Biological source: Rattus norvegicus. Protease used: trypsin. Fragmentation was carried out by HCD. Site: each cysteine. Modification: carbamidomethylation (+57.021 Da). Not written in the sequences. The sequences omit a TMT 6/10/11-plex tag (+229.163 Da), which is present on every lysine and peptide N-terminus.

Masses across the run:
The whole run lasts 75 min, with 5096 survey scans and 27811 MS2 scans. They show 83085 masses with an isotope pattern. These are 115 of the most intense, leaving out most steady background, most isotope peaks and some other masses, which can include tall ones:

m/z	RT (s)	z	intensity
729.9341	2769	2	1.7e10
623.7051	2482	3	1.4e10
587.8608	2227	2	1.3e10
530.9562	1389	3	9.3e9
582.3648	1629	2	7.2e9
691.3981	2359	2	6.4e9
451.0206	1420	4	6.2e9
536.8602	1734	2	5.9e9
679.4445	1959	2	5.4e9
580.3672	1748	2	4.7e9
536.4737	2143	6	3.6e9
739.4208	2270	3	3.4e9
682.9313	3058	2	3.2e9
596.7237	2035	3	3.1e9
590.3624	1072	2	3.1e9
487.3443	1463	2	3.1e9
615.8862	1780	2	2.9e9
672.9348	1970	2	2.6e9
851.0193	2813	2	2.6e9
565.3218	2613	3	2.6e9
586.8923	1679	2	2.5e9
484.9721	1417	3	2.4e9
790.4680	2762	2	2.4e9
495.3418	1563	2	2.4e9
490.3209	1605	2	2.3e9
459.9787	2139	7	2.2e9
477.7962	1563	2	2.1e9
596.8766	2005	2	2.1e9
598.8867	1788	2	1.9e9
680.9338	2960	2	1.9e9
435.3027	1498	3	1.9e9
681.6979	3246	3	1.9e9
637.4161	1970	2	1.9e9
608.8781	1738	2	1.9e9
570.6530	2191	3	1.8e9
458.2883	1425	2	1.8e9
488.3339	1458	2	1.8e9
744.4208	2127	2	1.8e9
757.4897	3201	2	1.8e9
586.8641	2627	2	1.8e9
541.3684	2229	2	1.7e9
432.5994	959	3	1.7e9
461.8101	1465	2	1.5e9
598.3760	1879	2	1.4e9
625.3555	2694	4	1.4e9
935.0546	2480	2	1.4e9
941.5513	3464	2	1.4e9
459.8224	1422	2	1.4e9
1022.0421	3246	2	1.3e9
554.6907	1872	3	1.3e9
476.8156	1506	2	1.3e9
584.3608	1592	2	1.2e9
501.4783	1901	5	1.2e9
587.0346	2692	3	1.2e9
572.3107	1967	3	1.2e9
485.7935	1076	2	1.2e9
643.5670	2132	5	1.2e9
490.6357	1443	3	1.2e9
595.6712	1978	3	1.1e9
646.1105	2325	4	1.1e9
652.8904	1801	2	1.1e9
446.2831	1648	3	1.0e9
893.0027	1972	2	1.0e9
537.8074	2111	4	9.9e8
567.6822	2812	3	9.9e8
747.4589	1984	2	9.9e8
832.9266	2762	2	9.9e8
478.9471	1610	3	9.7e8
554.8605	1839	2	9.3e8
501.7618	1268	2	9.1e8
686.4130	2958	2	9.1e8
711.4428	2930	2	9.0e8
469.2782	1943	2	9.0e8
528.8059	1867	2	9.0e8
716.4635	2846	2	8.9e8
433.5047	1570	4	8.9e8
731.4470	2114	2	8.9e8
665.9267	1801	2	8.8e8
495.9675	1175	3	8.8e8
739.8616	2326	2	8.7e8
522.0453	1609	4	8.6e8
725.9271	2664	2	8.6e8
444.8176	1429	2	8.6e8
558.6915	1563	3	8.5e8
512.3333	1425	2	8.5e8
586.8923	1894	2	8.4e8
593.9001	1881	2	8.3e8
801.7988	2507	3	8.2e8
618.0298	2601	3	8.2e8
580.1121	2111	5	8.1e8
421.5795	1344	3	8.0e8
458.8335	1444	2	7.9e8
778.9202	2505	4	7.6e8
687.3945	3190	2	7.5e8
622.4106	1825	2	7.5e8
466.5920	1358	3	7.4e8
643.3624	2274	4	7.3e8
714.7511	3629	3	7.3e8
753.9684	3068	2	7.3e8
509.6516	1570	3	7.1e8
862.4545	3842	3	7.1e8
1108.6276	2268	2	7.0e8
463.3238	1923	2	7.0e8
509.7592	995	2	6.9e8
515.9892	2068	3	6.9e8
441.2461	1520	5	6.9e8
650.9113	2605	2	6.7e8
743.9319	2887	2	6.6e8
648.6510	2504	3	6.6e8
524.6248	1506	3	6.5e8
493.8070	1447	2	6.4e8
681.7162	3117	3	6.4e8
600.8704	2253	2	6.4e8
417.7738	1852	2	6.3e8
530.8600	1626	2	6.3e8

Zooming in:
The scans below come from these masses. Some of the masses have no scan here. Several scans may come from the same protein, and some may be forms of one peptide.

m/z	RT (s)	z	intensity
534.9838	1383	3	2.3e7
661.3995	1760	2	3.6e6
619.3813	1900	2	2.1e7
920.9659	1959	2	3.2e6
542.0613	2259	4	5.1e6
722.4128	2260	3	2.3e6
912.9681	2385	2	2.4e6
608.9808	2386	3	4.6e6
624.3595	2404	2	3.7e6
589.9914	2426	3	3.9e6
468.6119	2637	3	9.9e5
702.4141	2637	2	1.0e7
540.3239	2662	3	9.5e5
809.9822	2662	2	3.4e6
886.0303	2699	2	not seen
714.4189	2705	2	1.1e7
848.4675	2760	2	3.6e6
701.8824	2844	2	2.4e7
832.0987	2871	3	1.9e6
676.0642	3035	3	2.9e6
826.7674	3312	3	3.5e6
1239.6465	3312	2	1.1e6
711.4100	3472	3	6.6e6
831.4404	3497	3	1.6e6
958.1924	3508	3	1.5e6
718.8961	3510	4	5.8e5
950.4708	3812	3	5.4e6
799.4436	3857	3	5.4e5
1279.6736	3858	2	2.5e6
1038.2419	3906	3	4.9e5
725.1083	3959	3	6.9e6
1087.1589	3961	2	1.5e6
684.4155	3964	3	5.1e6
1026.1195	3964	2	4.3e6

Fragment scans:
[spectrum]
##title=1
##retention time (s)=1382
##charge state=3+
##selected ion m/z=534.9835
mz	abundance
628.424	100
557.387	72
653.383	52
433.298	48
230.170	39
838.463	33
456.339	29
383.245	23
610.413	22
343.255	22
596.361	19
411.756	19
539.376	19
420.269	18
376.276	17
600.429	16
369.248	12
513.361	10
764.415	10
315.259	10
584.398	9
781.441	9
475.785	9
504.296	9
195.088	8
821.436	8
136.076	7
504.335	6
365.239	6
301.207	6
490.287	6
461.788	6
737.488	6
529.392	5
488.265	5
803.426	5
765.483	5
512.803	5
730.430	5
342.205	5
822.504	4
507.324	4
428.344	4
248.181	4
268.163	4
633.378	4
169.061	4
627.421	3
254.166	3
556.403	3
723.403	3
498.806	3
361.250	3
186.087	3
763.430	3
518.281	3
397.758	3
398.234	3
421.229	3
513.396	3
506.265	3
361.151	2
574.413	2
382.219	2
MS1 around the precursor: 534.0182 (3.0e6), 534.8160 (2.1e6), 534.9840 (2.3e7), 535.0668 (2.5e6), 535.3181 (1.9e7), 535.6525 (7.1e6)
Peptide: LLTAHGQGYGK, 0.99
Peak annotations:
- 628.424: b_4
- 557.387: b_3
- 653.383: y_4
- 433.298: y_2
- 230.170: whole tag
- 838.463: y_6
- 456.339: b_2
- 383.245: b_5++
- 610.413: b_4-H2O
- 343.255: b_1
- 596.361: y_3
- 411.756: b_6++
- 539.376: b_3-H2O
- 376.276: y_1
- 600.429: a_4
- 764.415: y_5-NH3
- 315.259: a_1
- 781.441: y_5
- 475.785: b_7++
- 504.296: b_8++
- 195.088: internal HG
- 821.436: y_6-NH3
- 136.076: Y immonium
- 737.488: a_5
- 529.392: a_3
- 488.265: y_7++
- 765.483: b_5
- 822.504: b_6
- 428.344: a_2
- 186.087: internal GQ

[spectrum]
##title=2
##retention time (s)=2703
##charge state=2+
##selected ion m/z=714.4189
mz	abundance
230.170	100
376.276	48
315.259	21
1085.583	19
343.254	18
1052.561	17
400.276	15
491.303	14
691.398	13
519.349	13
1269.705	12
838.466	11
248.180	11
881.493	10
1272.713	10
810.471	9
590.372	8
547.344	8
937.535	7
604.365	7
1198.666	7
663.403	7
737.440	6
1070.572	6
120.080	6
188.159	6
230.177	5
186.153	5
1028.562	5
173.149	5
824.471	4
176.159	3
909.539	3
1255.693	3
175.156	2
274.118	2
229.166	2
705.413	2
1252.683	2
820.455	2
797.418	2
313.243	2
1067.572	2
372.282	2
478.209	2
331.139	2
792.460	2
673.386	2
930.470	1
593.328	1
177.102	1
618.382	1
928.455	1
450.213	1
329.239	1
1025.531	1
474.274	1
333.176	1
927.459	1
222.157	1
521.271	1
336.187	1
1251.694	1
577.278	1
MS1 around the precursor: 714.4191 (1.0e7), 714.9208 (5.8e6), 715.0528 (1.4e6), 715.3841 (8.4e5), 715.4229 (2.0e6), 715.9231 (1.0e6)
Peptide: LGFGSFVDK, 0.50; or IGFGSFVDK, 0.50
Peak annotations for the first candidate:
- 230.170: whole tag
- 376.276: y_1
- 315.259: a_1
- 1085.583: y_8
- 343.254: b_1
- 1052.561: b_8
- 400.276: b_2
- 491.303: y_2
- 691.398: b_5
- 519.349: a_3
- 838.466: b_6
- 881.493: y_6
- 810.471: a_6
- 590.372: y_3
- 547.344: b_3
- 937.535: b_7
- 604.365: b_4
- 663.403: a_5
- 737.440: y_4
- 120.080: F immonium
- 1028.562: y_7
- 824.471: y_5
- 909.539: a_7
- 705.413: prec-H2O++
- 820.455: b_6-H2O
- 1067.572: y_8-H2O
- 372.282: a_2
- 673.386: b_5-H2O
- 474.274: y_2-NH3

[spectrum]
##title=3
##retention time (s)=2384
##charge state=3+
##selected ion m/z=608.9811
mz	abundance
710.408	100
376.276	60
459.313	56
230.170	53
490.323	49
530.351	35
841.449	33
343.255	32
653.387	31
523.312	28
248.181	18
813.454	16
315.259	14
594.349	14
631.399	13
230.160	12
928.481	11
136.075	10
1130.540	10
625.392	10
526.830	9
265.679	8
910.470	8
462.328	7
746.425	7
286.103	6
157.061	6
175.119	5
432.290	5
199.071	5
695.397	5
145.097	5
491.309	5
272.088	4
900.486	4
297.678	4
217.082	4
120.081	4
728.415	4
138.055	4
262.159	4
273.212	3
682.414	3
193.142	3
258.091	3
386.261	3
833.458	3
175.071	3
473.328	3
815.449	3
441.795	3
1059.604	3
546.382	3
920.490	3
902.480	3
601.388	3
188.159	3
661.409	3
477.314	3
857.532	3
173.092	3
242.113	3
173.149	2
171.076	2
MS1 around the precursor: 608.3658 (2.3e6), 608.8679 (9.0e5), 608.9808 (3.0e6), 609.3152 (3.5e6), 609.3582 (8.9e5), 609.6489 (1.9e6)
Peptide: LFYGMSSDTAM[+15.9949]K, 0.99
Peak annotations:
- 710.408: b_4
- 376.276: y_1
- 459.313: y_2-CH4SO
- 230.170: whole tag
- 490.323: b_2
- 530.351: y_3-CH4SO
- 841.449: b_5
- 343.255: b_1
- 653.387: b_3
- 523.312: y_2
- 813.454: a_5
- 315.259: a_1
- 594.349: y_3
- 631.399: y_4-CH4SO
- 230.160: y_2-CH4SO++
- 928.481: b_6
- 136.075: Y immonium
- 1130.540: b_8
- 625.392: a_3
- 265.679: y_3-CH4SO++
- 910.470: b_6-H2O
- 462.328: a_2
- 746.425: y_5-CH4SO
- 157.061: internal SS-H2O
- 199.071: internal DT-H2O
- 695.397: y_4
- 145.097: internal TA-CO
- 900.486: a_6
- 297.678: y_3++
- 217.082: internal DT
- 120.081: F immonium
- 262.159: y_2++
- 682.414: a_4
- 833.458: y_6-CH4SO
- 175.071: internal SS
- 920.490: y_7-CH4SO
- 173.092: internal TA

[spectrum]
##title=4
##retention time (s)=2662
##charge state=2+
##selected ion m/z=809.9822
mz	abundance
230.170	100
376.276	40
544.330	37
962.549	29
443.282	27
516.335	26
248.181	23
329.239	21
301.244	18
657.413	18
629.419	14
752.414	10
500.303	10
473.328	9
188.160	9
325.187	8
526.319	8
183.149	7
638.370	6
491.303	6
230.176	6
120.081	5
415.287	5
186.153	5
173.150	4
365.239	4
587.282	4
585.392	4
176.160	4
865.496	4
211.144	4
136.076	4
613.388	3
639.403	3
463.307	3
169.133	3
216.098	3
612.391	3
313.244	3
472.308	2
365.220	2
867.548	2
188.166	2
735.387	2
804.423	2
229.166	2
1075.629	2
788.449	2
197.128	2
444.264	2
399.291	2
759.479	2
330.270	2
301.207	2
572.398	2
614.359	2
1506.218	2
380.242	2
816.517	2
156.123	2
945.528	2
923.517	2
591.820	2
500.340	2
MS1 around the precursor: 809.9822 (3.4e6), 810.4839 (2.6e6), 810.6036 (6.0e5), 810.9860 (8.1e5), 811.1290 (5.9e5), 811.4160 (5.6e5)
Peptide: VNTLPLNFDK, 0.99
Peak annotations:
- 230.170: whole tag
- 376.276: y_1
- 544.330: b_3
- 962.549: y_6
- 443.282: b_2
- 516.335: a_3
- 329.239: b_1
- 301.244: a_1
- 657.413: b_4
- 629.419: a_4
- 752.414: y_4
- 325.187: internal PLN
- 526.319: b_3-H2O
- 183.149: internal LP-CO
- 638.370: y_3
- 491.303: y_2
- 120.081: F immonium
- 415.287: a_2
- 587.282: internal PLNFD
- 865.496: y_5
- 211.144: internal LP
- 639.403: b_4-H2O
- 216.098: internal NT
- 867.548: b_6
- 735.387: y_4-NH3
- 1075.629: y_7
- 945.528: y_6-NH3

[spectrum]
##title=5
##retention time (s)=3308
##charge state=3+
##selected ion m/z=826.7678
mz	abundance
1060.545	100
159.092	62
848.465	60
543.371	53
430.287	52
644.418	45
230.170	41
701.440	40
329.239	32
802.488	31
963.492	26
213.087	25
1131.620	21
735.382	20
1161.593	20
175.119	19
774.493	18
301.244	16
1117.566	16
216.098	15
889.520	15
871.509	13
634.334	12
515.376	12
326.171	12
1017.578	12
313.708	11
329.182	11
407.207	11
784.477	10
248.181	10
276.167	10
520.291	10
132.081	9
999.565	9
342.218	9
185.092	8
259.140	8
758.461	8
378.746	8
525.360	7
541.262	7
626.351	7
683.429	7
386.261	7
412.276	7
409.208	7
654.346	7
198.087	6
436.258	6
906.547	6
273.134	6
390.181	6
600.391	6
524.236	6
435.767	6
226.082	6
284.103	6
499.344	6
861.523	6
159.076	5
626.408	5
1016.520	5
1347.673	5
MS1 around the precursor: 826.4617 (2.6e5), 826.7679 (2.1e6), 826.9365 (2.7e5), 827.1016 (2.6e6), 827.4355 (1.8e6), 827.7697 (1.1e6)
Peptide: VTITGTSQNWTPDLTNLMTR, 0.99
Peak annotations:
- 1060.545: y_9
- 159.092: W immonium
- 848.465: y_7
- 543.371: b_3
- 430.287: b_2
- 644.418: b_4
- 230.170: whole tag
- 701.440: b_5
- 329.239: b_1
- 802.488: b_6
- 963.492: y_8
- 213.087: internal PD
- 1131.620: b_9
- 735.382: y_6
- 1161.593: y_10
- 175.119: y_1
- 774.493: a_6
- 301.244: a_1
- 216.098: internal SQ
- 889.520: b_7
- 871.509: b_7-H2O
- 634.334: y_5
- 515.376: a_3
- 326.171: internal PDL
- 1017.578: b_8
- 329.182: internal LTN
- 407.207: y_3
- 784.477: b_6-H2O
- 276.167: y_2
- 520.291: y_4
- 999.565: b_8-H2O
- 185.092: internal PD-CO
- 259.140: y_2-NH3
- 525.360: b_3-H2O
- 541.262: internal PDLTN
- 683.429: b_5-H2O
- 412.276: b_2-H2O
- 654.346: internal PDLTNL
- 198.087: internal SQ-H2O
- 390.181: y_3-NH3
- 861.523: a_7
- 159.076: internal TG
- 626.408: b_4-H2O
- 1347.673: y_11

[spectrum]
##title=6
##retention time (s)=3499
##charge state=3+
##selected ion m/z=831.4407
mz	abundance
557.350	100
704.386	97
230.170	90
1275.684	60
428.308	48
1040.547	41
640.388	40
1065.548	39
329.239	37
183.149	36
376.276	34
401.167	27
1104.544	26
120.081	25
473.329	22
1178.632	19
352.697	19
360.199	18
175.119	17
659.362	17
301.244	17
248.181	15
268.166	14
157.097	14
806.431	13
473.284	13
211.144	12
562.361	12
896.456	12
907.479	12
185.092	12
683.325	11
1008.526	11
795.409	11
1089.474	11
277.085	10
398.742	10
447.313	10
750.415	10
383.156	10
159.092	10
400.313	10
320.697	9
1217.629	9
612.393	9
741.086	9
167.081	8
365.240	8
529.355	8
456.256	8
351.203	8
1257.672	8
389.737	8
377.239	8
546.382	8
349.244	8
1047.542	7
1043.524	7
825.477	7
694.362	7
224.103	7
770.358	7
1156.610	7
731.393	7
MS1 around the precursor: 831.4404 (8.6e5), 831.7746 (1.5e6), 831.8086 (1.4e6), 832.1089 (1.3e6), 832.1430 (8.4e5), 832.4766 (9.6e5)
Peptide: VVEM[+15.9949]PSTDLPLGTTFWLGQR, 0.99
Peak annotations:
- 557.350: b_3
- 704.386: b_4
- 230.170: whole tag
- 1275.684: y_11
- 428.308: b_2
- 1040.547: b_8-CH4SO
- 640.388: b_4-CH4SO
- 1065.548: y_9
- 329.239: b_1
- 183.149: internal LP-CO
- 401.167: internal PSTD
- 1104.544: b_8
- 120.081: F immonium
- 1178.632: y_10
- 360.199: y_3
- 175.119: y_1
- 659.362: y_5
- 301.244: a_1
- 268.166: internal PLG
- 157.097: internal PS-CO
- 806.431: y_6
- 473.284: y_4
- 211.144: internal LP
- 907.479: y_7
- 185.092: internal PS
- 1008.526: y_8
- 277.085: internal EM[+15.9949]
- 159.092: W immonium
- 400.313: a_2
- 1217.629: b_9
- 167.081: internal PS-H2O
- 529.355: a_3
- 456.256: y_4-NH3
- 1257.672: y_11-H2O
- 1047.542: y_9-H2O

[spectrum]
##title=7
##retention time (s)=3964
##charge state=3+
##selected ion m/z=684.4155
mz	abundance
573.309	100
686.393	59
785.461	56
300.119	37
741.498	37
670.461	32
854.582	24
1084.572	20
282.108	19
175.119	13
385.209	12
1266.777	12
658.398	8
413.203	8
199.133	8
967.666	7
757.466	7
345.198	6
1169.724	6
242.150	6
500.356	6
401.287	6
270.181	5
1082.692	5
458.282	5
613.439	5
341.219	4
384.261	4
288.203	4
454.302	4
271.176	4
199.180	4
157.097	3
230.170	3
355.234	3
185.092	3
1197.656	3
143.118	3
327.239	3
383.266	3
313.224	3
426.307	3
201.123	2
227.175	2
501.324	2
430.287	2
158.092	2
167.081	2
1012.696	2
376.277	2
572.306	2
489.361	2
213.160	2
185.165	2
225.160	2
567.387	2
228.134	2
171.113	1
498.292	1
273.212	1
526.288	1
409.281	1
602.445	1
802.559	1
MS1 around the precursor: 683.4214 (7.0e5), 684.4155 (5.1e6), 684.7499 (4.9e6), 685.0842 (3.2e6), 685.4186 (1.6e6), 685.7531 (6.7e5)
Peptide: DLDIVPSDIIAGLVLLR, 0.99
Peak annotations:
- 573.309: b_3
- 686.393: b_4
- 785.461: b_5
- 300.119: internal PSD
- 741.498: y_7
- 670.461: y_6
- 854.582: y_8
- 1084.572: b_8
- 282.108: internal PSD-H2O
- 175.119: y_1
- 1266.777: y_12
- 658.398: a_4
- 413.203: internal PSDI
- 967.666: y_9
- 757.466: a_5
- 345.198: b_1
- 1169.724: y_11
- 242.150: internal IAG
- 500.356: y_4
- 401.287: y_3
- 270.181: internal GLV
- 1082.692: y_10
- 458.282: b_2
- 613.439: y_5
- 341.219: internal AGLV
- 384.261: y_3-NH3
- 288.203: y_2
- 271.176: y_2-NH3
- 199.180: internal II-CO
- 157.097: internal PS-CO
- 230.170: whole tag
- 355.234: internal IIAG
- 185.092: internal PS
- 1197.656: b_9
- 143.118: internal GL-CO
- 383.266: internal GLVL
- 227.175: internal II
- 430.287: a_2
- 158.092: y_1-NH3
- 167.081: internal PS-H2O
- 213.160: internal IV
- 185.165: internal IV-CO
- 171.113: internal GL
- 526.288: internal PSDII

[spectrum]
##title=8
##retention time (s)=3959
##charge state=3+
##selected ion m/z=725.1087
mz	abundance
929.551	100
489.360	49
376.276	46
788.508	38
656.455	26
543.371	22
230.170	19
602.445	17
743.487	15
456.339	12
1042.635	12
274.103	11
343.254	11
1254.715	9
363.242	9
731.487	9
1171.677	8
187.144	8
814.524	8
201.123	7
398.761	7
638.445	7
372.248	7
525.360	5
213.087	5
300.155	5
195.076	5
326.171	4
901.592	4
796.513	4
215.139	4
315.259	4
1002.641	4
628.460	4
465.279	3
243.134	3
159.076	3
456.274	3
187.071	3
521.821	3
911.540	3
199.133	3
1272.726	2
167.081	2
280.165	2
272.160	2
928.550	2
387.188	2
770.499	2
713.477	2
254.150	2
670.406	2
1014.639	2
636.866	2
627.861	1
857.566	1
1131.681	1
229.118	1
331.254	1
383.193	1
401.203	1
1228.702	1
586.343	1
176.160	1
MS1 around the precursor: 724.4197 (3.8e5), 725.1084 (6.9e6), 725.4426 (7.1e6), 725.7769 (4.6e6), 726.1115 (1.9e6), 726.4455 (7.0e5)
Peptide: ILSISADIETIGEILK, 0.99
Peak annotations:
- 929.551: b_7
- 489.360: y_2
- 376.276: y_1
- 788.508: y_5
- 656.455: b_4
- 543.371: b_3
- 230.170: whole tag
- 602.445: y_3
- 743.487: b_5
- 456.339: b_2
- 1042.635: b_8
- 274.103: internal SAD
- 343.254: b_1
- 1254.715: b_10-H2O
- 731.487: y_4
- 1171.677: b_9
- 187.144: internal TI-CO
- 814.524: b_6
- 201.123: internal LS
- 638.445: b_4-H2O
- 525.360: b_3-H2O
- 300.155: internal ADI
- 901.592: y_6
- 796.513: b_6-H2O
- 215.139: internal TI
- 315.259: a_1
- 1002.641: y_7
- 628.460: a_4
- 243.134: internal IE
- 159.076: internal SA
- 187.071: internal AD
- 911.540: b_7-H2O
- 1272.726: b_10
- 272.160: internal ISA
- 387.188: internal ISAD
- 770.499: y_5-H2O
- 713.477: y_4-H2O
- 254.150: internal ISA-H2O
- 1014.639: a_8
- 1131.681: y_8
- 229.118: internal DI
- 401.203: internal ETIG

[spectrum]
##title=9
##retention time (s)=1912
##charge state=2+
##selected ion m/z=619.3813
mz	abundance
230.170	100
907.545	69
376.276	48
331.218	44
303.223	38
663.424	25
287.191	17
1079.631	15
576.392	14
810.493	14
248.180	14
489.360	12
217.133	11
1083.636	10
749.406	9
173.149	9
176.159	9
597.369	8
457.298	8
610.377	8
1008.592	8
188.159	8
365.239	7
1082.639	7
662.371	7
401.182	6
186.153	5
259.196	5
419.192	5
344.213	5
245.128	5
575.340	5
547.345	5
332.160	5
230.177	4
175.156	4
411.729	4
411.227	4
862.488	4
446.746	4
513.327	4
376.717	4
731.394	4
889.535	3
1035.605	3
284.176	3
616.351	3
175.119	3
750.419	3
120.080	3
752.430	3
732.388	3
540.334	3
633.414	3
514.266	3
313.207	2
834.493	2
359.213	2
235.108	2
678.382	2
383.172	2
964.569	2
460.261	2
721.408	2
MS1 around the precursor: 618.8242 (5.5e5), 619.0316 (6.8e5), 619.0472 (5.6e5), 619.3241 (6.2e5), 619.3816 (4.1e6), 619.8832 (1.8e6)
Peptide: TPFSSIK, 0.95
Peak annotations:
- 230.170: whole tag
- 907.545: y_6
- 376.276: y_1
- 331.218: b_1
- 303.223: a_1
- 663.424: y_4
- 576.392: y_3
- 810.493: y_5
- 489.360: y_2
- 217.133: internal PF-CO
- 749.406: b_5
- 610.377: prec-H2O++
- 662.371: b_4
- 419.192: internal PFSS
- 245.128: internal PF
- 575.340: b_3
- 547.345: a_3
- 332.160: internal PFS
- 862.488: b_6
- 731.394: b_5-H2O
- 889.535: y_6-H2O
- 120.080: F immonium
- 834.493: a_6
- 235.108: internal FS
- 721.408: a_5

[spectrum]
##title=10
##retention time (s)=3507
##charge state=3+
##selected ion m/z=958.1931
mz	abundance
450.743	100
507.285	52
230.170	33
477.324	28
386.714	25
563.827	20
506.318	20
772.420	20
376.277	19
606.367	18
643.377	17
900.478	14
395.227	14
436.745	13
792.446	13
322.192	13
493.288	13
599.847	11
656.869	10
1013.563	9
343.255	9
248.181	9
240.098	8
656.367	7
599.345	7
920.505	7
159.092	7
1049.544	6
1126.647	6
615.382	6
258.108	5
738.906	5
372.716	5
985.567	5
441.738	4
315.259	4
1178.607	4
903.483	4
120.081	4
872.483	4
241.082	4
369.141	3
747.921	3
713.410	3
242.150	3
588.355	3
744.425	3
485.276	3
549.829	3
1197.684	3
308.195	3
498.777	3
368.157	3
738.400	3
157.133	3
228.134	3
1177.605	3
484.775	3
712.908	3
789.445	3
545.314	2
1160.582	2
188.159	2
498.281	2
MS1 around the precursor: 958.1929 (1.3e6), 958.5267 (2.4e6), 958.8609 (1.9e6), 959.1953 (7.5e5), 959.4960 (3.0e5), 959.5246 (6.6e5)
Peptide: LYHEQLLANLSAIQEQWETK, 0.99
Peak annotations:
- 450.743: b_5++
- 507.285: b_6++
- 230.170: whole tag
- 477.324: y_2
- 386.714: b_4++
- 563.827: b_7++
- 506.318: b_2
- 772.420: b_4
- 376.277: y_1
- 606.367: y_3
- 643.377: b_3
- 900.478: b_5
- 792.446: y_4
- 322.192: b_3++
- 656.869: b_9++ 13C
- 1013.563: b_6
- 343.255: b_1
- 240.098: internal EQ-H2O
- 656.367: b_9++
- 599.345: b_8++
- 920.505: y_5
- 159.092: W immonium
- 1049.544: y_6
- 1126.647: b_7
- 615.382: a_3
- 258.108: internal EQ
- 985.567: a_6
- 441.738: b_5-H2O++
- 315.259: a_1
- 903.483: y_5-NH3
- 872.483: a_5
- 713.410: b_10++ 13C
- 242.150: internal QL
- 588.355: y_3-H2O
- 744.425: a_4
- 1197.684: b_8
- 228.134: internal NL
- 1177.605: y_7
- 712.908: b_10++
- 1160.582: y_7-NH3
- 498.281: b_6-H2O++

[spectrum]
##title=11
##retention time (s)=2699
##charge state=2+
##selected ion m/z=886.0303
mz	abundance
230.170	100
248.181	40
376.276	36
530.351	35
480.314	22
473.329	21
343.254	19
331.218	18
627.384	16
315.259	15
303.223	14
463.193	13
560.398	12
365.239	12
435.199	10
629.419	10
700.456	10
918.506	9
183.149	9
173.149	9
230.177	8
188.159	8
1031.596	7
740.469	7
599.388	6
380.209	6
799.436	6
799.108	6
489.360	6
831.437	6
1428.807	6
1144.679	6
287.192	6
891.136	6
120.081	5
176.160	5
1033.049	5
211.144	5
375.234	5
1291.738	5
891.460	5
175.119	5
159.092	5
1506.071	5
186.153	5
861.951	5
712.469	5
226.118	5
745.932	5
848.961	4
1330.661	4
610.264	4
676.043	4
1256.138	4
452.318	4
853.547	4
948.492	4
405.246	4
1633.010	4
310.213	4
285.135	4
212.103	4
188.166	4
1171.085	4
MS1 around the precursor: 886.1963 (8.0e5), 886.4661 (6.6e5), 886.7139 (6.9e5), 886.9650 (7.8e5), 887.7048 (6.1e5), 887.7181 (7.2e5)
Peptide: IHFLLNEDALK, 0.99
Peak annotations:
- 230.170: whole tag
- 376.276: y_1
- 480.314: b_2
- 343.254: b_1
- 627.384: b_3
- 315.259: a_1
- 560.398: y_3
- 918.506: y_6
- 1031.596: y_7
- 740.469: b_4
- 599.388: a_3
- 489.360: y_2
- 1428.807: y_10
- 1144.679: y_8
- 120.081: F immonium
- 1291.738: y_9
- 712.469: a_4
- 452.318: a_2
- 853.547: b_5

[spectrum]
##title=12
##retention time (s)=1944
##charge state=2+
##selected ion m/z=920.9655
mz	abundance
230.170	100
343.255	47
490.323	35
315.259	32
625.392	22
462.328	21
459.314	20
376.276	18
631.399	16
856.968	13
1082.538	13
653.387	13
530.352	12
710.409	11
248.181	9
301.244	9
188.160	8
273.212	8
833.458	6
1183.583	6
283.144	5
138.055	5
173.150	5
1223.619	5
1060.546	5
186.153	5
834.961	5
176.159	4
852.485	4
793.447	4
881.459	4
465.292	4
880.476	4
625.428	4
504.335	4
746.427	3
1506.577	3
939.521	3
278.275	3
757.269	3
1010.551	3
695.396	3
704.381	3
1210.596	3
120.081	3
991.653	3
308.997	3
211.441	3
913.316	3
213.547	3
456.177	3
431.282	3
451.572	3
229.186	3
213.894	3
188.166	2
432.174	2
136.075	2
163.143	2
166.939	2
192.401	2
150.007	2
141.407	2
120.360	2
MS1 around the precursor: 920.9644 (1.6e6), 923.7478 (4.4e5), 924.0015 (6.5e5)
Against scan 3, the neutral mass is about 15.99 Da heavier. The peaks in common include that scan's b_1, b_2, b_3, b_4, y_1 and y_4.
Peptide: LFYGM[+15.9949]SSDTAM[+15.9949]K, 0.98
Peak annotations:
- 230.170: whole tag
- 343.255: b_1
- 490.323: b_2
- 315.259: a_1
- 625.392: a_3
- 462.328: a_2
- 459.314: y_2-CH4SO
- 376.276: y_1
- 631.399: y_4-CH4SO
- 1082.538: b_8-CH4SO
- 653.387: b_3
- 530.352: y_3-CH4SO
- 710.409: b_4
- 833.458: y_6-CH4SO
- 1183.583: b_9-CH4SO
- 793.447: b_5-CH4SO
- 880.476: b_6-CH4SO
- 746.427: y_5-CH4SO
- 695.396: y_4
- 120.081: F immonium
- 136.075: Y immonium

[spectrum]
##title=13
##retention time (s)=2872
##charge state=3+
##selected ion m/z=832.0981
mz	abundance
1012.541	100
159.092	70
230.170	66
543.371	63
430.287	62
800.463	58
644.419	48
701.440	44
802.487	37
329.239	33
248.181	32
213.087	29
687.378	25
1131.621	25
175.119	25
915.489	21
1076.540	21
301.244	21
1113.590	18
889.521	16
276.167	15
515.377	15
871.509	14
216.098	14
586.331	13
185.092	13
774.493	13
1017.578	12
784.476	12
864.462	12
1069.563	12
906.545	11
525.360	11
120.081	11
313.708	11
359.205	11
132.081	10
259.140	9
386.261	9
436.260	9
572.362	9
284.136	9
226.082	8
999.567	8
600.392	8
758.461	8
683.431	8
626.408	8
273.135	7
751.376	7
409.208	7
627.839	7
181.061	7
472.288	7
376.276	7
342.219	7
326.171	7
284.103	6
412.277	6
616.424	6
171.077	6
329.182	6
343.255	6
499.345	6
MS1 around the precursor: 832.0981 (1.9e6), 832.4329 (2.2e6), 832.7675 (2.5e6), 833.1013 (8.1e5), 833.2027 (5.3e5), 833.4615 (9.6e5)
Relative to scan 5, this peptide measures about 15.99 Da heavier. The peaks in common include scan 5's b_4, b_5, b_6, b_7, b_8, b_9, y_1 and y_2. Shifted by that mass: that scan's y_6 to 751.376, y_7 to 864.462, y_9 to 1076.540.
Peptide: VTITGTSQNWTPDLTNLM[+15.9949]TR, 0.99
Peak annotations:
- 1012.541: y_9-CH4SO
- 159.092: W immonium
- 230.170: whole tag
- 543.371: b_3
- 430.287: b_2
- 800.463: y_7-CH4SO
- 644.419: b_4
- 701.440: b_5
- 802.487: b_6
- 329.239: b_1
- 213.087: internal PD
- 687.378: y_6-CH4SO
- 1131.621: b_9
- 175.119: y_1
- 915.489: y_8-CH4SO
- 1076.540: y_9
- 301.244: a_1
- 1113.590: y_10-CH4SO
- 889.521: b_7
- 276.167: y_2
- 515.377: a_3
- 871.509: b_7-H2O
- 216.098: internal SQ
- 586.331: y_5-CH4SO
- 185.092: internal PD-CO
- 774.493: a_6
- 1017.578: b_8
- 784.476: b_6-H2O
- 864.462: y_7
- 525.360: b_3-H2O
- 359.205: y_3-CH4SO
- 259.140: y_2-NH3
- 999.567: b_8-H2O
- 683.431: b_5-H2O
- 626.408: b_4-H2O
- 751.376: y_6
- 472.288: y_4-CH4SO
- 326.171: internal PDL
- 412.277: b_2-H2O
- 616.424: a_4
- 329.182: internal LTN

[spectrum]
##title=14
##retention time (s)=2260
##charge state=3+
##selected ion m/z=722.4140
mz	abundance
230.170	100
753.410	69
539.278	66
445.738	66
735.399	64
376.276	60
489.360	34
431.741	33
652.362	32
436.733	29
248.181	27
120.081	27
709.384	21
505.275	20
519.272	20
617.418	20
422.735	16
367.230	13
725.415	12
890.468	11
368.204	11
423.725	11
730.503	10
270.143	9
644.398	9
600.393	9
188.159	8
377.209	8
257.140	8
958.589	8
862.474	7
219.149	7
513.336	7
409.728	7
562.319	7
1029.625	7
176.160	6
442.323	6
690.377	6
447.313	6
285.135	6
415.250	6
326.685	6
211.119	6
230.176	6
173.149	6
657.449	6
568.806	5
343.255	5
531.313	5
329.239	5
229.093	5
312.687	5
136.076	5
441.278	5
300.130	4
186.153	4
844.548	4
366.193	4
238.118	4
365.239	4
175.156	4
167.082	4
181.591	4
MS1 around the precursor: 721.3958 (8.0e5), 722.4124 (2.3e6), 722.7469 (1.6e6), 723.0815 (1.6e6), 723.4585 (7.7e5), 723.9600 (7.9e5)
Peptide: HGDLTHFVANNLQLK, 0.99
Peak annotations:
- 230.170: whole tag
- 753.410: b_5
- 539.278: b_3
- 445.738: b_6++
- 735.399: b_5-H2O
- 376.276: y_1
- 489.360: y_2
- 652.362: b_4
- 436.733: b_6-H2O++
- 120.081: F immonium
- 519.272: b_7++
- 617.418: y_3
- 367.230: b_1
- 725.415: a_5
- 890.468: b_6
- 368.204: b_5-H2O++
- 730.503: y_4
- 270.143: b_3++
- 600.393: y_3-NH3
- 377.209: b_5++
- 257.140: internal HF-CO
- 958.589: y_6
- 862.474: a_6
- 1029.625: y_7
- 285.135: internal HF
- 326.685: b_4++
- 568.806: b_8++
- 229.093: internal NN
- 300.130: internal ANN
- 844.548: y_5

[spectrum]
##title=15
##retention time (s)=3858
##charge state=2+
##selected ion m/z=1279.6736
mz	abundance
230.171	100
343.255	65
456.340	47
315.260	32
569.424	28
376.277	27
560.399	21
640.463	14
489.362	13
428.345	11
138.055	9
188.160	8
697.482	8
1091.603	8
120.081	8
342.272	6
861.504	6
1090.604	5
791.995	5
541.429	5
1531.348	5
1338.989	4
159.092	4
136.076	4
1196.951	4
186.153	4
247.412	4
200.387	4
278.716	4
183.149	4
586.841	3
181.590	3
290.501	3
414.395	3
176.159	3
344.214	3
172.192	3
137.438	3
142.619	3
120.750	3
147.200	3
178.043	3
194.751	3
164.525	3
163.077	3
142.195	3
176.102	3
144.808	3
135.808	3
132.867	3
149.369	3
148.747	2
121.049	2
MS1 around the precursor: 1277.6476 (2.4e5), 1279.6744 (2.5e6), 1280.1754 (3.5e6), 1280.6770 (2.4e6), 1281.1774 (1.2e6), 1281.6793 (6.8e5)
Peptide: LLLAGYDDFNCSVWDALK, 0.99
Peak annotations:
- 230.171: whole tag
- 343.255: b_1
- 456.340: b_2
- 315.260: a_1
- 569.424: b_3
- 376.277: y_1
- 560.399: y_3
- 640.463: b_4
- 489.362: y_2
- 428.345: a_2
- 697.482: b_5
- 120.081: F immonium
- 861.504: y_5
- 1090.604: b_8
- 541.429: a_3
- 159.092: W immonium
- 136.076: Y immonium

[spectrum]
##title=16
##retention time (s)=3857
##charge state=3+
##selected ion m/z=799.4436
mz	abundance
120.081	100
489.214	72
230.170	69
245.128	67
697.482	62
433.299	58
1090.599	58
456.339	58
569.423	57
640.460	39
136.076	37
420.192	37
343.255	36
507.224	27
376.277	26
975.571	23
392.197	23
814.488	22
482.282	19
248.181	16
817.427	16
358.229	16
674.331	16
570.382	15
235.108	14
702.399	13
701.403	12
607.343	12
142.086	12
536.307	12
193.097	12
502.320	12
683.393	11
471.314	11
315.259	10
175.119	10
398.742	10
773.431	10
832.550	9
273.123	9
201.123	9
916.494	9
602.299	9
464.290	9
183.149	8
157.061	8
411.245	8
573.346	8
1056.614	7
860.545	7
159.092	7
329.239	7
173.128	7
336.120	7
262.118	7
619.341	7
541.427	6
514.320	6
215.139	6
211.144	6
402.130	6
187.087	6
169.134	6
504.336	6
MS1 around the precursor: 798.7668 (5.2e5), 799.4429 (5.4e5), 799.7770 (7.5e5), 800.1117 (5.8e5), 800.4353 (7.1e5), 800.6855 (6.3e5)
Peptide: VSSPTLLEALSSDFLACK, 0.90
Peak annotations:
- 120.081: F immonium
- 230.170: whole tag
- 376.277: y_1
- 814.488: b_6
- 701.403: b_5
- 607.343: y_3
- 536.307: y_2
- 683.393: b_5-H2O
- 1056.614: b_8
- 329.239: b_1

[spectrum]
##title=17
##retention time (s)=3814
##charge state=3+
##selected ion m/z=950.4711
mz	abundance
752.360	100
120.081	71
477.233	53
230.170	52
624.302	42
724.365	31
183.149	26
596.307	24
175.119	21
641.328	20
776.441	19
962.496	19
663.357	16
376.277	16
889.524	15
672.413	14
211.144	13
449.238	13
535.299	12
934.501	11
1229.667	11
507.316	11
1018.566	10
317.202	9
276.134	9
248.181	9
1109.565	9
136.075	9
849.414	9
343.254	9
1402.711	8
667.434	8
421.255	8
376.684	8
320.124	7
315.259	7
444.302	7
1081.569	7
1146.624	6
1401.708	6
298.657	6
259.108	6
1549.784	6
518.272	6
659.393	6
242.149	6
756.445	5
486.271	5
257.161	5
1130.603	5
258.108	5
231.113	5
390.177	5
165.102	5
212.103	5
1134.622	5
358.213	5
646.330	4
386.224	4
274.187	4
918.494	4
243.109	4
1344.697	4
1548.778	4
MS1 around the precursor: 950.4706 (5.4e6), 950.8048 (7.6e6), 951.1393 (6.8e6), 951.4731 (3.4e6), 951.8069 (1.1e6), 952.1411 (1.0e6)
Peptide: SCFQPLFQFGDM[+15.9949]QEIIQNFVR, 0.99
Peak annotations:
- 752.360: b_4
- 120.081: F immonium
- 477.233: b_2
- 230.170: whole tag
- 624.302: b_3
- 724.365: a_4
- 183.149: internal PL-CO
- 596.307: a_3
- 175.119: y_1
- 776.441: y_6
- 962.496: b_6
- 663.357: y_5
- 889.524: y_7
- 211.144: internal PL
- 449.238: a_2
- 535.299: y_4
- 934.501: a_6
- 1229.667: y_10-CH4SO
- 1018.566: y_8
- 317.202: b_1
- 276.134: internal FQ
- 1109.565: b_7
- 849.414: b_5
- 1402.711: y_12-CH4SO 13C
- 421.255: y_3
- 320.124: internal FGD
- 1081.569: a_7
- 1146.624: y_9
- 1401.708: y_12-CH4SO
- 1549.784: y_13-CH4SO 13C
- 518.272: y_4-NH3
- 242.149: internal IQ
- 486.271: internal FQPL
- 257.161: y_2-NH3
- 258.108: internal QE
- 390.177: internal QNF
- 358.213: internal PLF
- 646.330: y_5-NH3
- 274.187: y_2
- 243.109: internal QN
- 1344.697: y_11-CH4SO
- 1548.778: y_13-CH4SO

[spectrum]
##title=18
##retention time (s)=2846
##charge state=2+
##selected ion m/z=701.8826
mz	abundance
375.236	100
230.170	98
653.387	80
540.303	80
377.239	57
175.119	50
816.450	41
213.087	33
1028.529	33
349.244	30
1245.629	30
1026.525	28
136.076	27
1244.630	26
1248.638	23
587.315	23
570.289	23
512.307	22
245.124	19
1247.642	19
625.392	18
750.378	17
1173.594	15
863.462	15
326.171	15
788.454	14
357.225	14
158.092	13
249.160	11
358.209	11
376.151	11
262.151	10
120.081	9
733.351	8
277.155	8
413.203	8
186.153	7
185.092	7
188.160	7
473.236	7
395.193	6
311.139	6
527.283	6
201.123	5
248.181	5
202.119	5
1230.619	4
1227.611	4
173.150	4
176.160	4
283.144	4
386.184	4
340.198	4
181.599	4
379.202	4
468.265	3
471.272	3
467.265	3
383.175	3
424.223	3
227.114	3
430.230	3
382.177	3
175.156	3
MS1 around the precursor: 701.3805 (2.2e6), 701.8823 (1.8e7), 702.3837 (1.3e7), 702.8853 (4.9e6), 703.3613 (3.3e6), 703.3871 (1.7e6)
Peptide: FYLYPDLSR, 0.99
Peak annotations:
- 375.236: y_3
- 230.170: whole tag
- 653.387: b_3
- 540.303: b_2
- 377.239: b_1
- 175.119: y_1
- 816.450: b_4
- 213.087: internal PD
- 1028.529: b_6
- 349.244: a_1
- 1026.525: y_8
- 136.076: Y immonium
- 587.315: y_5
- 570.289: y_5-NH3
- 512.307: a_2
- 245.124: y_2-NH3
- 625.392: a_3
- 750.378: y_6
- 863.462: y_7
- 326.171: internal PDL
- 788.454: a_4
- 357.225: y_3-H2O
- 158.092: y_1-NH3
- 249.160: internal YL-CO
- 358.209: y_3-NH3
- 376.151: internal YPD
- 262.151: y_2
- 120.081: F immonium
- 733.351: y_6-NH3
- 277.155: internal YL
- 413.203: internal PDLS
- 185.092: internal PD-CO
- 473.236: y_4-NH3
- 201.123: internal LS

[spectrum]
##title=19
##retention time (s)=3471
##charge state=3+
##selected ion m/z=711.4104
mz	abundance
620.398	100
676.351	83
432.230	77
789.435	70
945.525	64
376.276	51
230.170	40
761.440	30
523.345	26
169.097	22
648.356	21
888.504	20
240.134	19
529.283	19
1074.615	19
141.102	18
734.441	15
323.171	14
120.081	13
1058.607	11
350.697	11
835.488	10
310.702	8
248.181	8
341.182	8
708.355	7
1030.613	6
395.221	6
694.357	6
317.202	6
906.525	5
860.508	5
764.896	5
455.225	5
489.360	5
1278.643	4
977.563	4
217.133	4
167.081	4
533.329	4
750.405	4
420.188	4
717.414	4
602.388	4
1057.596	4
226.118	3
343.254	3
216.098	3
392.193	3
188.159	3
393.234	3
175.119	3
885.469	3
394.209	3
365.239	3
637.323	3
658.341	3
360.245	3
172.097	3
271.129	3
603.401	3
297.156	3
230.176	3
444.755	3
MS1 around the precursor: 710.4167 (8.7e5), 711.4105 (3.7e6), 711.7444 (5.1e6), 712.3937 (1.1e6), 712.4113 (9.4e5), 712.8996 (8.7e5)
Peptide: SDPFLVGIPAATNPFK, 0.99
Peak annotations:
- 620.398: y_3
- 676.351: b_4
- 432.230: b_2
- 789.435: b_5
- 945.525: b_7
- 376.276: y_1
- 230.170: whole tag
- 761.440: a_5
- 523.345: y_2
- 169.097: internal PA
- 648.356: a_4
- 888.504: b_6
- 240.134: internal PAA
- 529.283: b_3
- 1074.615: y_8
- 141.102: internal PA-CO
- 734.441: y_4
- 120.081: F immonium
- 1058.607: b_8
- 835.488: y_5
- 310.702: y_3++
- 341.182: internal PAAT
- 1030.613: a_8
- 317.202: b_1
- 906.525: y_6
- 860.508: a_6
- 455.225: internal PAATN
- 977.563: y_7
- 717.414: y_4-NH3
- 602.388: y_3-H2O
- 1057.596: y_8-NH3
- 216.098: internal TN
- 658.341: b_4-H2O

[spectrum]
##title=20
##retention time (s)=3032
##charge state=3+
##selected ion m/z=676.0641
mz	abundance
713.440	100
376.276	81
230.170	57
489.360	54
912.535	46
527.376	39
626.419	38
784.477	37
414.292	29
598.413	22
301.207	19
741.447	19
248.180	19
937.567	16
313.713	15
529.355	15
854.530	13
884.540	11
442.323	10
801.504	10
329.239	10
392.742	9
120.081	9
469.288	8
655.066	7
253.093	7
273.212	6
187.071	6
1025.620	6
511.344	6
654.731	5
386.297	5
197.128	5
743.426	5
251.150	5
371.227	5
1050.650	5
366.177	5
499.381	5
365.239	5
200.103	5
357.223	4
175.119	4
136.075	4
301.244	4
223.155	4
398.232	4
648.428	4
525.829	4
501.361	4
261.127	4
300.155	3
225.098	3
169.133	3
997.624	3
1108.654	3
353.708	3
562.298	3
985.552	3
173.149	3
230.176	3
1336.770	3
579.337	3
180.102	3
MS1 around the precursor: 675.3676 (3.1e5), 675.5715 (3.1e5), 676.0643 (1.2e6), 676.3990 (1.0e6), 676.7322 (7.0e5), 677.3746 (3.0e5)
Peptide: ALLADAQIM[+15.9949]LDHLK, 0.99
Peak annotations:
- 713.440: b_5
- 376.276: y_1
- 230.170: whole tag
- 489.360: y_2
- 912.535: b_7
- 527.376: b_3
- 626.419: y_3
- 784.477: b_6
- 414.292: b_2
- 598.413: b_4
- 301.207: b_1
- 741.447: y_4
- 937.567: y_6-CH4SO
- 313.713: y_3++
- 854.530: y_5
- 884.540: a_7
- 655.066: prec-CH4SO+++ 13C
- 253.093: internal DH
- 273.212: a_1
- 187.071: internal AD
- 1025.620: b_8
- 654.731: prec-CH4SO+++
- 386.297: a_2
- 251.150: internal HL
- 371.227: y_4++
- 1050.650: y_7-CH4SO
- 366.177: internal LDH
- 499.381: a_3
- 200.103: internal AQ
- 223.155: internal HL-CO
- 261.127: internal IM[+15.9949]
- 300.155: internal LAD
- 225.098: internal DH-CO
- 997.624: a_8
- 1108.654: b_9-CH4SO
- 1336.770: b_11-CH4SO

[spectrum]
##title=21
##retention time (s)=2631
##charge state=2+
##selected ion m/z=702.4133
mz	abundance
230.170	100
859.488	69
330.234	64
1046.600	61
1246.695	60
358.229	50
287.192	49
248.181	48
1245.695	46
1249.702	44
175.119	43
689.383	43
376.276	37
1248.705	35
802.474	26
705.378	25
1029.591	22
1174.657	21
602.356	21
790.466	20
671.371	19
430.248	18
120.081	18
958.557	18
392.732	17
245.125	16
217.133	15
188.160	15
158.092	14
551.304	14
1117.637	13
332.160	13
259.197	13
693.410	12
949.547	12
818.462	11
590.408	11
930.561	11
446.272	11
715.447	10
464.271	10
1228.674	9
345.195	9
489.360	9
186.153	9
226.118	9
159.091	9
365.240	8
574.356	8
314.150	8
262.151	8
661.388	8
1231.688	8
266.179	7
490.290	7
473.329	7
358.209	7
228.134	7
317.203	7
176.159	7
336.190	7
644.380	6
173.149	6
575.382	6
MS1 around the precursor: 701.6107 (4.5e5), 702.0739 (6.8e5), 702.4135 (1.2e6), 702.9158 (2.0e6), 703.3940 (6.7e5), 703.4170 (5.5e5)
Peptide: GAPFSLGVALSR, 0.99
Peak annotations:
- 230.170: whole tag
- 859.488: b_7
- 330.234: a_2
- 1046.600: y_10
- 358.229: b_2
- 287.192: b_1
- 175.119: y_1
- 689.383: b_5
- 802.474: b_6
- 1029.591: b_9
- 602.356: b_4
- 671.371: b_5-H2O
- 120.081: F immonium
- 958.557: b_8
- 245.125: y_2-NH3
- 158.092: y_1-NH3
- 1117.637: y_11
- 332.160: internal PFS
- 259.197: a_1
- 693.410: prec-H2O++
- 949.547: y_9
- 930.561: a_8
- 446.272: y_4
- 715.447: y_7
- 574.356: a_4
- 314.150: internal PFS-H2O
- 262.151: y_2
- 661.388: a_5
- 358.209: y_3-NH3
- 228.134: internal GVA

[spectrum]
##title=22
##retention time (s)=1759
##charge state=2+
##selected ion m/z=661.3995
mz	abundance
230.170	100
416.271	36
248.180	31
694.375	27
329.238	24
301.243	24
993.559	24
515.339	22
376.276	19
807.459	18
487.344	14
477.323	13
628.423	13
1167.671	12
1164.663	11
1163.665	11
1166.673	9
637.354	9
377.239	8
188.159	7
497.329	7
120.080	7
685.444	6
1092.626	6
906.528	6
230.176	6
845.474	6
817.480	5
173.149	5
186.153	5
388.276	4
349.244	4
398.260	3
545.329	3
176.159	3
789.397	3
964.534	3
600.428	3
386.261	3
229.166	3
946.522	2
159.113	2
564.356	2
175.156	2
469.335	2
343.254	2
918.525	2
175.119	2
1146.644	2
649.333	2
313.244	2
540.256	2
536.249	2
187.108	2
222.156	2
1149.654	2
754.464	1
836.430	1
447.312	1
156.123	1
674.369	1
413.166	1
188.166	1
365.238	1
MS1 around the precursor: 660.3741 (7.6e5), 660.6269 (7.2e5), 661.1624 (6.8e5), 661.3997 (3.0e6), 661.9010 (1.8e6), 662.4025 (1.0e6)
Peptide: VSVLGCTK, 0.99
Peak annotations:
- 230.170: whole tag
- 416.271: b_2
- 694.375: y_4
- 329.238: b_1
- 301.243: a_1
- 993.559: y_7
- 515.339: b_3
- 376.276: y_1
- 807.459: y_5
- 487.344: a_3
- 477.323: y_2
- 628.423: b_4
- 637.354: y_3
- 497.329: b_3-H2O
- 685.444: b_5
- 906.528: y_6
- 845.474: b_6
- 817.480: a_6
- 388.276: a_2
- 398.260: b_2-H2O
- 600.428: a_4
- 946.522: b_7
- 159.113: internal SV-CO
- 918.525: a_7
- 187.108: internal SV

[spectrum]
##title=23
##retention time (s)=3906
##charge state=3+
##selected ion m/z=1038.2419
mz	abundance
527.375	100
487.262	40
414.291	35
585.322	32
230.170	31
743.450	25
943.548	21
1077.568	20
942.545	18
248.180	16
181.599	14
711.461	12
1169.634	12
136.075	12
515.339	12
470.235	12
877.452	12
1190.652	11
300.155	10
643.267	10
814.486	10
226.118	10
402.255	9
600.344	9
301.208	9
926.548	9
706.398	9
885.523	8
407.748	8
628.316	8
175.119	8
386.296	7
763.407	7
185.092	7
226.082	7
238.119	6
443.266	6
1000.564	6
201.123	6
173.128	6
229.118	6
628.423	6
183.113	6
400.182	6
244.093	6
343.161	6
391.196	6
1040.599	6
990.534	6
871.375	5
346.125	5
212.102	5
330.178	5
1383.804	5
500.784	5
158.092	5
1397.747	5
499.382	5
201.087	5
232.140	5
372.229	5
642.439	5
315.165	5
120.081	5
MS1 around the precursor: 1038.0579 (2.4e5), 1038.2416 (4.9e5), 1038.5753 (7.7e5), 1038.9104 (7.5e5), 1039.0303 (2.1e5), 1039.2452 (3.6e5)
Peptide: ALIPSSQNEVELGELLLSLNYLPSAGR, 0.99
Peak annotations:
- 527.375: b_3
- 487.262: y_5
- 414.291: b_2
- 230.170: whole tag
- 1077.568: y_10
- 711.461: b_5
- 1169.634: b_9
- 136.075: Y immonium
- 470.235: y_5-NH3
- 877.452: y_8
- 1190.652: y_11
- 300.155: internal ELG
- 643.267: internal PSSQNE
- 600.344: y_6
- 301.208: b_1
- 926.548: b_7
- 175.119: y_1
- 386.296: a_2
- 763.407: y_7
- 185.092: internal PS
- 226.082: internal NE-H2O
- 201.123: internal LS
- 173.128: internal LS-CO
- 229.118: internal EV
- 183.113: internal LS-H2O
- 400.182: internal PSSQ
- 244.093: internal NE
- 343.161: internal NEV
- 391.196: internal LNY
- 1040.599: b_8
- 990.534: y_9
- 158.092: y_1-NH3
- 1397.747: b_11
- 499.382: a_3
- 232.140: y_2
- 315.165: internal SLN

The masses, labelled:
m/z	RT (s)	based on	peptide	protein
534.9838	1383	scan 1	LLTAHGQGYGK	Trappc12
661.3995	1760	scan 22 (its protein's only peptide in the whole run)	VSVLGCTK	Csmd2 (rests on one peptide)
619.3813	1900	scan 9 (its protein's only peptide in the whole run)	TPFSSIK	Klkb1 (rests on one peptide)
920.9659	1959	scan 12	LFYGM[+15.9949]SSDTAM[+15.9949]K	Gmpr
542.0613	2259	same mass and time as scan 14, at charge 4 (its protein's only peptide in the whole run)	HGDLTHFVANNLQLK	Borcs6 (rests on one peptide)
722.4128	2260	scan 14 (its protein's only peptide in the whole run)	HGDLTHFVANNLQLK	Borcs6 (rests on one peptide)
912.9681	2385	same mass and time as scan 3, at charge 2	LFYGMSSDTAM[+15.9949]K	Gmpr
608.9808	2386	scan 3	LFYGMSSDTAM[+15.9949]K	Gmpr
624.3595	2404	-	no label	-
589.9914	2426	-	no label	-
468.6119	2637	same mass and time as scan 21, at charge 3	GAPFSLGVALSR	Cacna2d3
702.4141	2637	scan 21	GAPFSLGVALSR	Cacna2d3
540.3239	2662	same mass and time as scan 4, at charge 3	VNTLPLNFDK	A1m
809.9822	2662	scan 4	VNTLPLNFDK	A1m
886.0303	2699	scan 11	IHFLLNEDALK	A1m
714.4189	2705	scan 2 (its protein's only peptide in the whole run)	LGFGSFVDK (I or L uncertain)	Integrin beta (A6IRK0) (rests on one peptide)
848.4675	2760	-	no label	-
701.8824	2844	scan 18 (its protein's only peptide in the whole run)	FYLYPDLSR	Slc6a11 (rests on one peptide)
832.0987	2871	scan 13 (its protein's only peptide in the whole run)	VTITGTSQNWTPDLTNLM[+15.9949]TR	Omp (rests on one peptide)
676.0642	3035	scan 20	ALLADAQIM[+15.9949]LDHLK	Myo18a
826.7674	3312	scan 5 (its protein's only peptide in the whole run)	VTITGTSQNWTPDLTNLMTR	Omp (rests on one peptide)
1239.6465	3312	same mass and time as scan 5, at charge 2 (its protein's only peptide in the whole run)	VTITGTSQNWTPDLTNLMTR	Omp (rests on one peptide)
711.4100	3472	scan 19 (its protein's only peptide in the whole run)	SDPFLVGIPAATNPFK	Gng14 (rests on one peptide)
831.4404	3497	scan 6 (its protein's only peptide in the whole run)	VVEM[+15.9949]PSTDLPLGTTFWLGQR	Nell2 (rests on one peptide)
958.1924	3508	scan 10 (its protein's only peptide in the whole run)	LYHEQLLANLSAIQEQWETK	Cnst (rests on one peptide)
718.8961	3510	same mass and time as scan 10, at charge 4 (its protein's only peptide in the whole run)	LYHEQLLANLSAIQEQWETK	Cnst (rests on one peptide)
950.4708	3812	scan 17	SCFQPLFQFGDM[+15.9949]QEIIQNFVR	Ndrg2
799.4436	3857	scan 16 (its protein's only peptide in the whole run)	VSSPTLLEALSSDFLACK	Trim56 (rests on one peptide)
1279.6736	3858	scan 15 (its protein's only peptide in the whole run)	LLLAGYDDFNCSVWDALK	Gnb4 (rests on one peptide)
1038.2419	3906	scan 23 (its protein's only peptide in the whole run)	ALIPSSQNEVELGELLLSLNYLPSAGR	Syt17 (rests on one peptide)
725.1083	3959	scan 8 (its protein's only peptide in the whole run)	ILSISADIETIGEILK	Hnrnpk (rests on one peptide)
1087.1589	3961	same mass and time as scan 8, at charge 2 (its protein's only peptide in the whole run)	ILSISADIETIGEILK	Hnrnpk (rests on one peptide)
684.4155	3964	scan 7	DLDIVPSDIIAGLVLLR	Dagla
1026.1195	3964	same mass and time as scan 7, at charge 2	DLDIVPSDIIAGLVLLR	Dagla

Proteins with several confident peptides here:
- Scans 4 and 11: 2 peptides of Alpha-1-macroglobulin (A1m, Q63041). These scans cover residues 477-487 and 1369-1378 of its 1500 residues.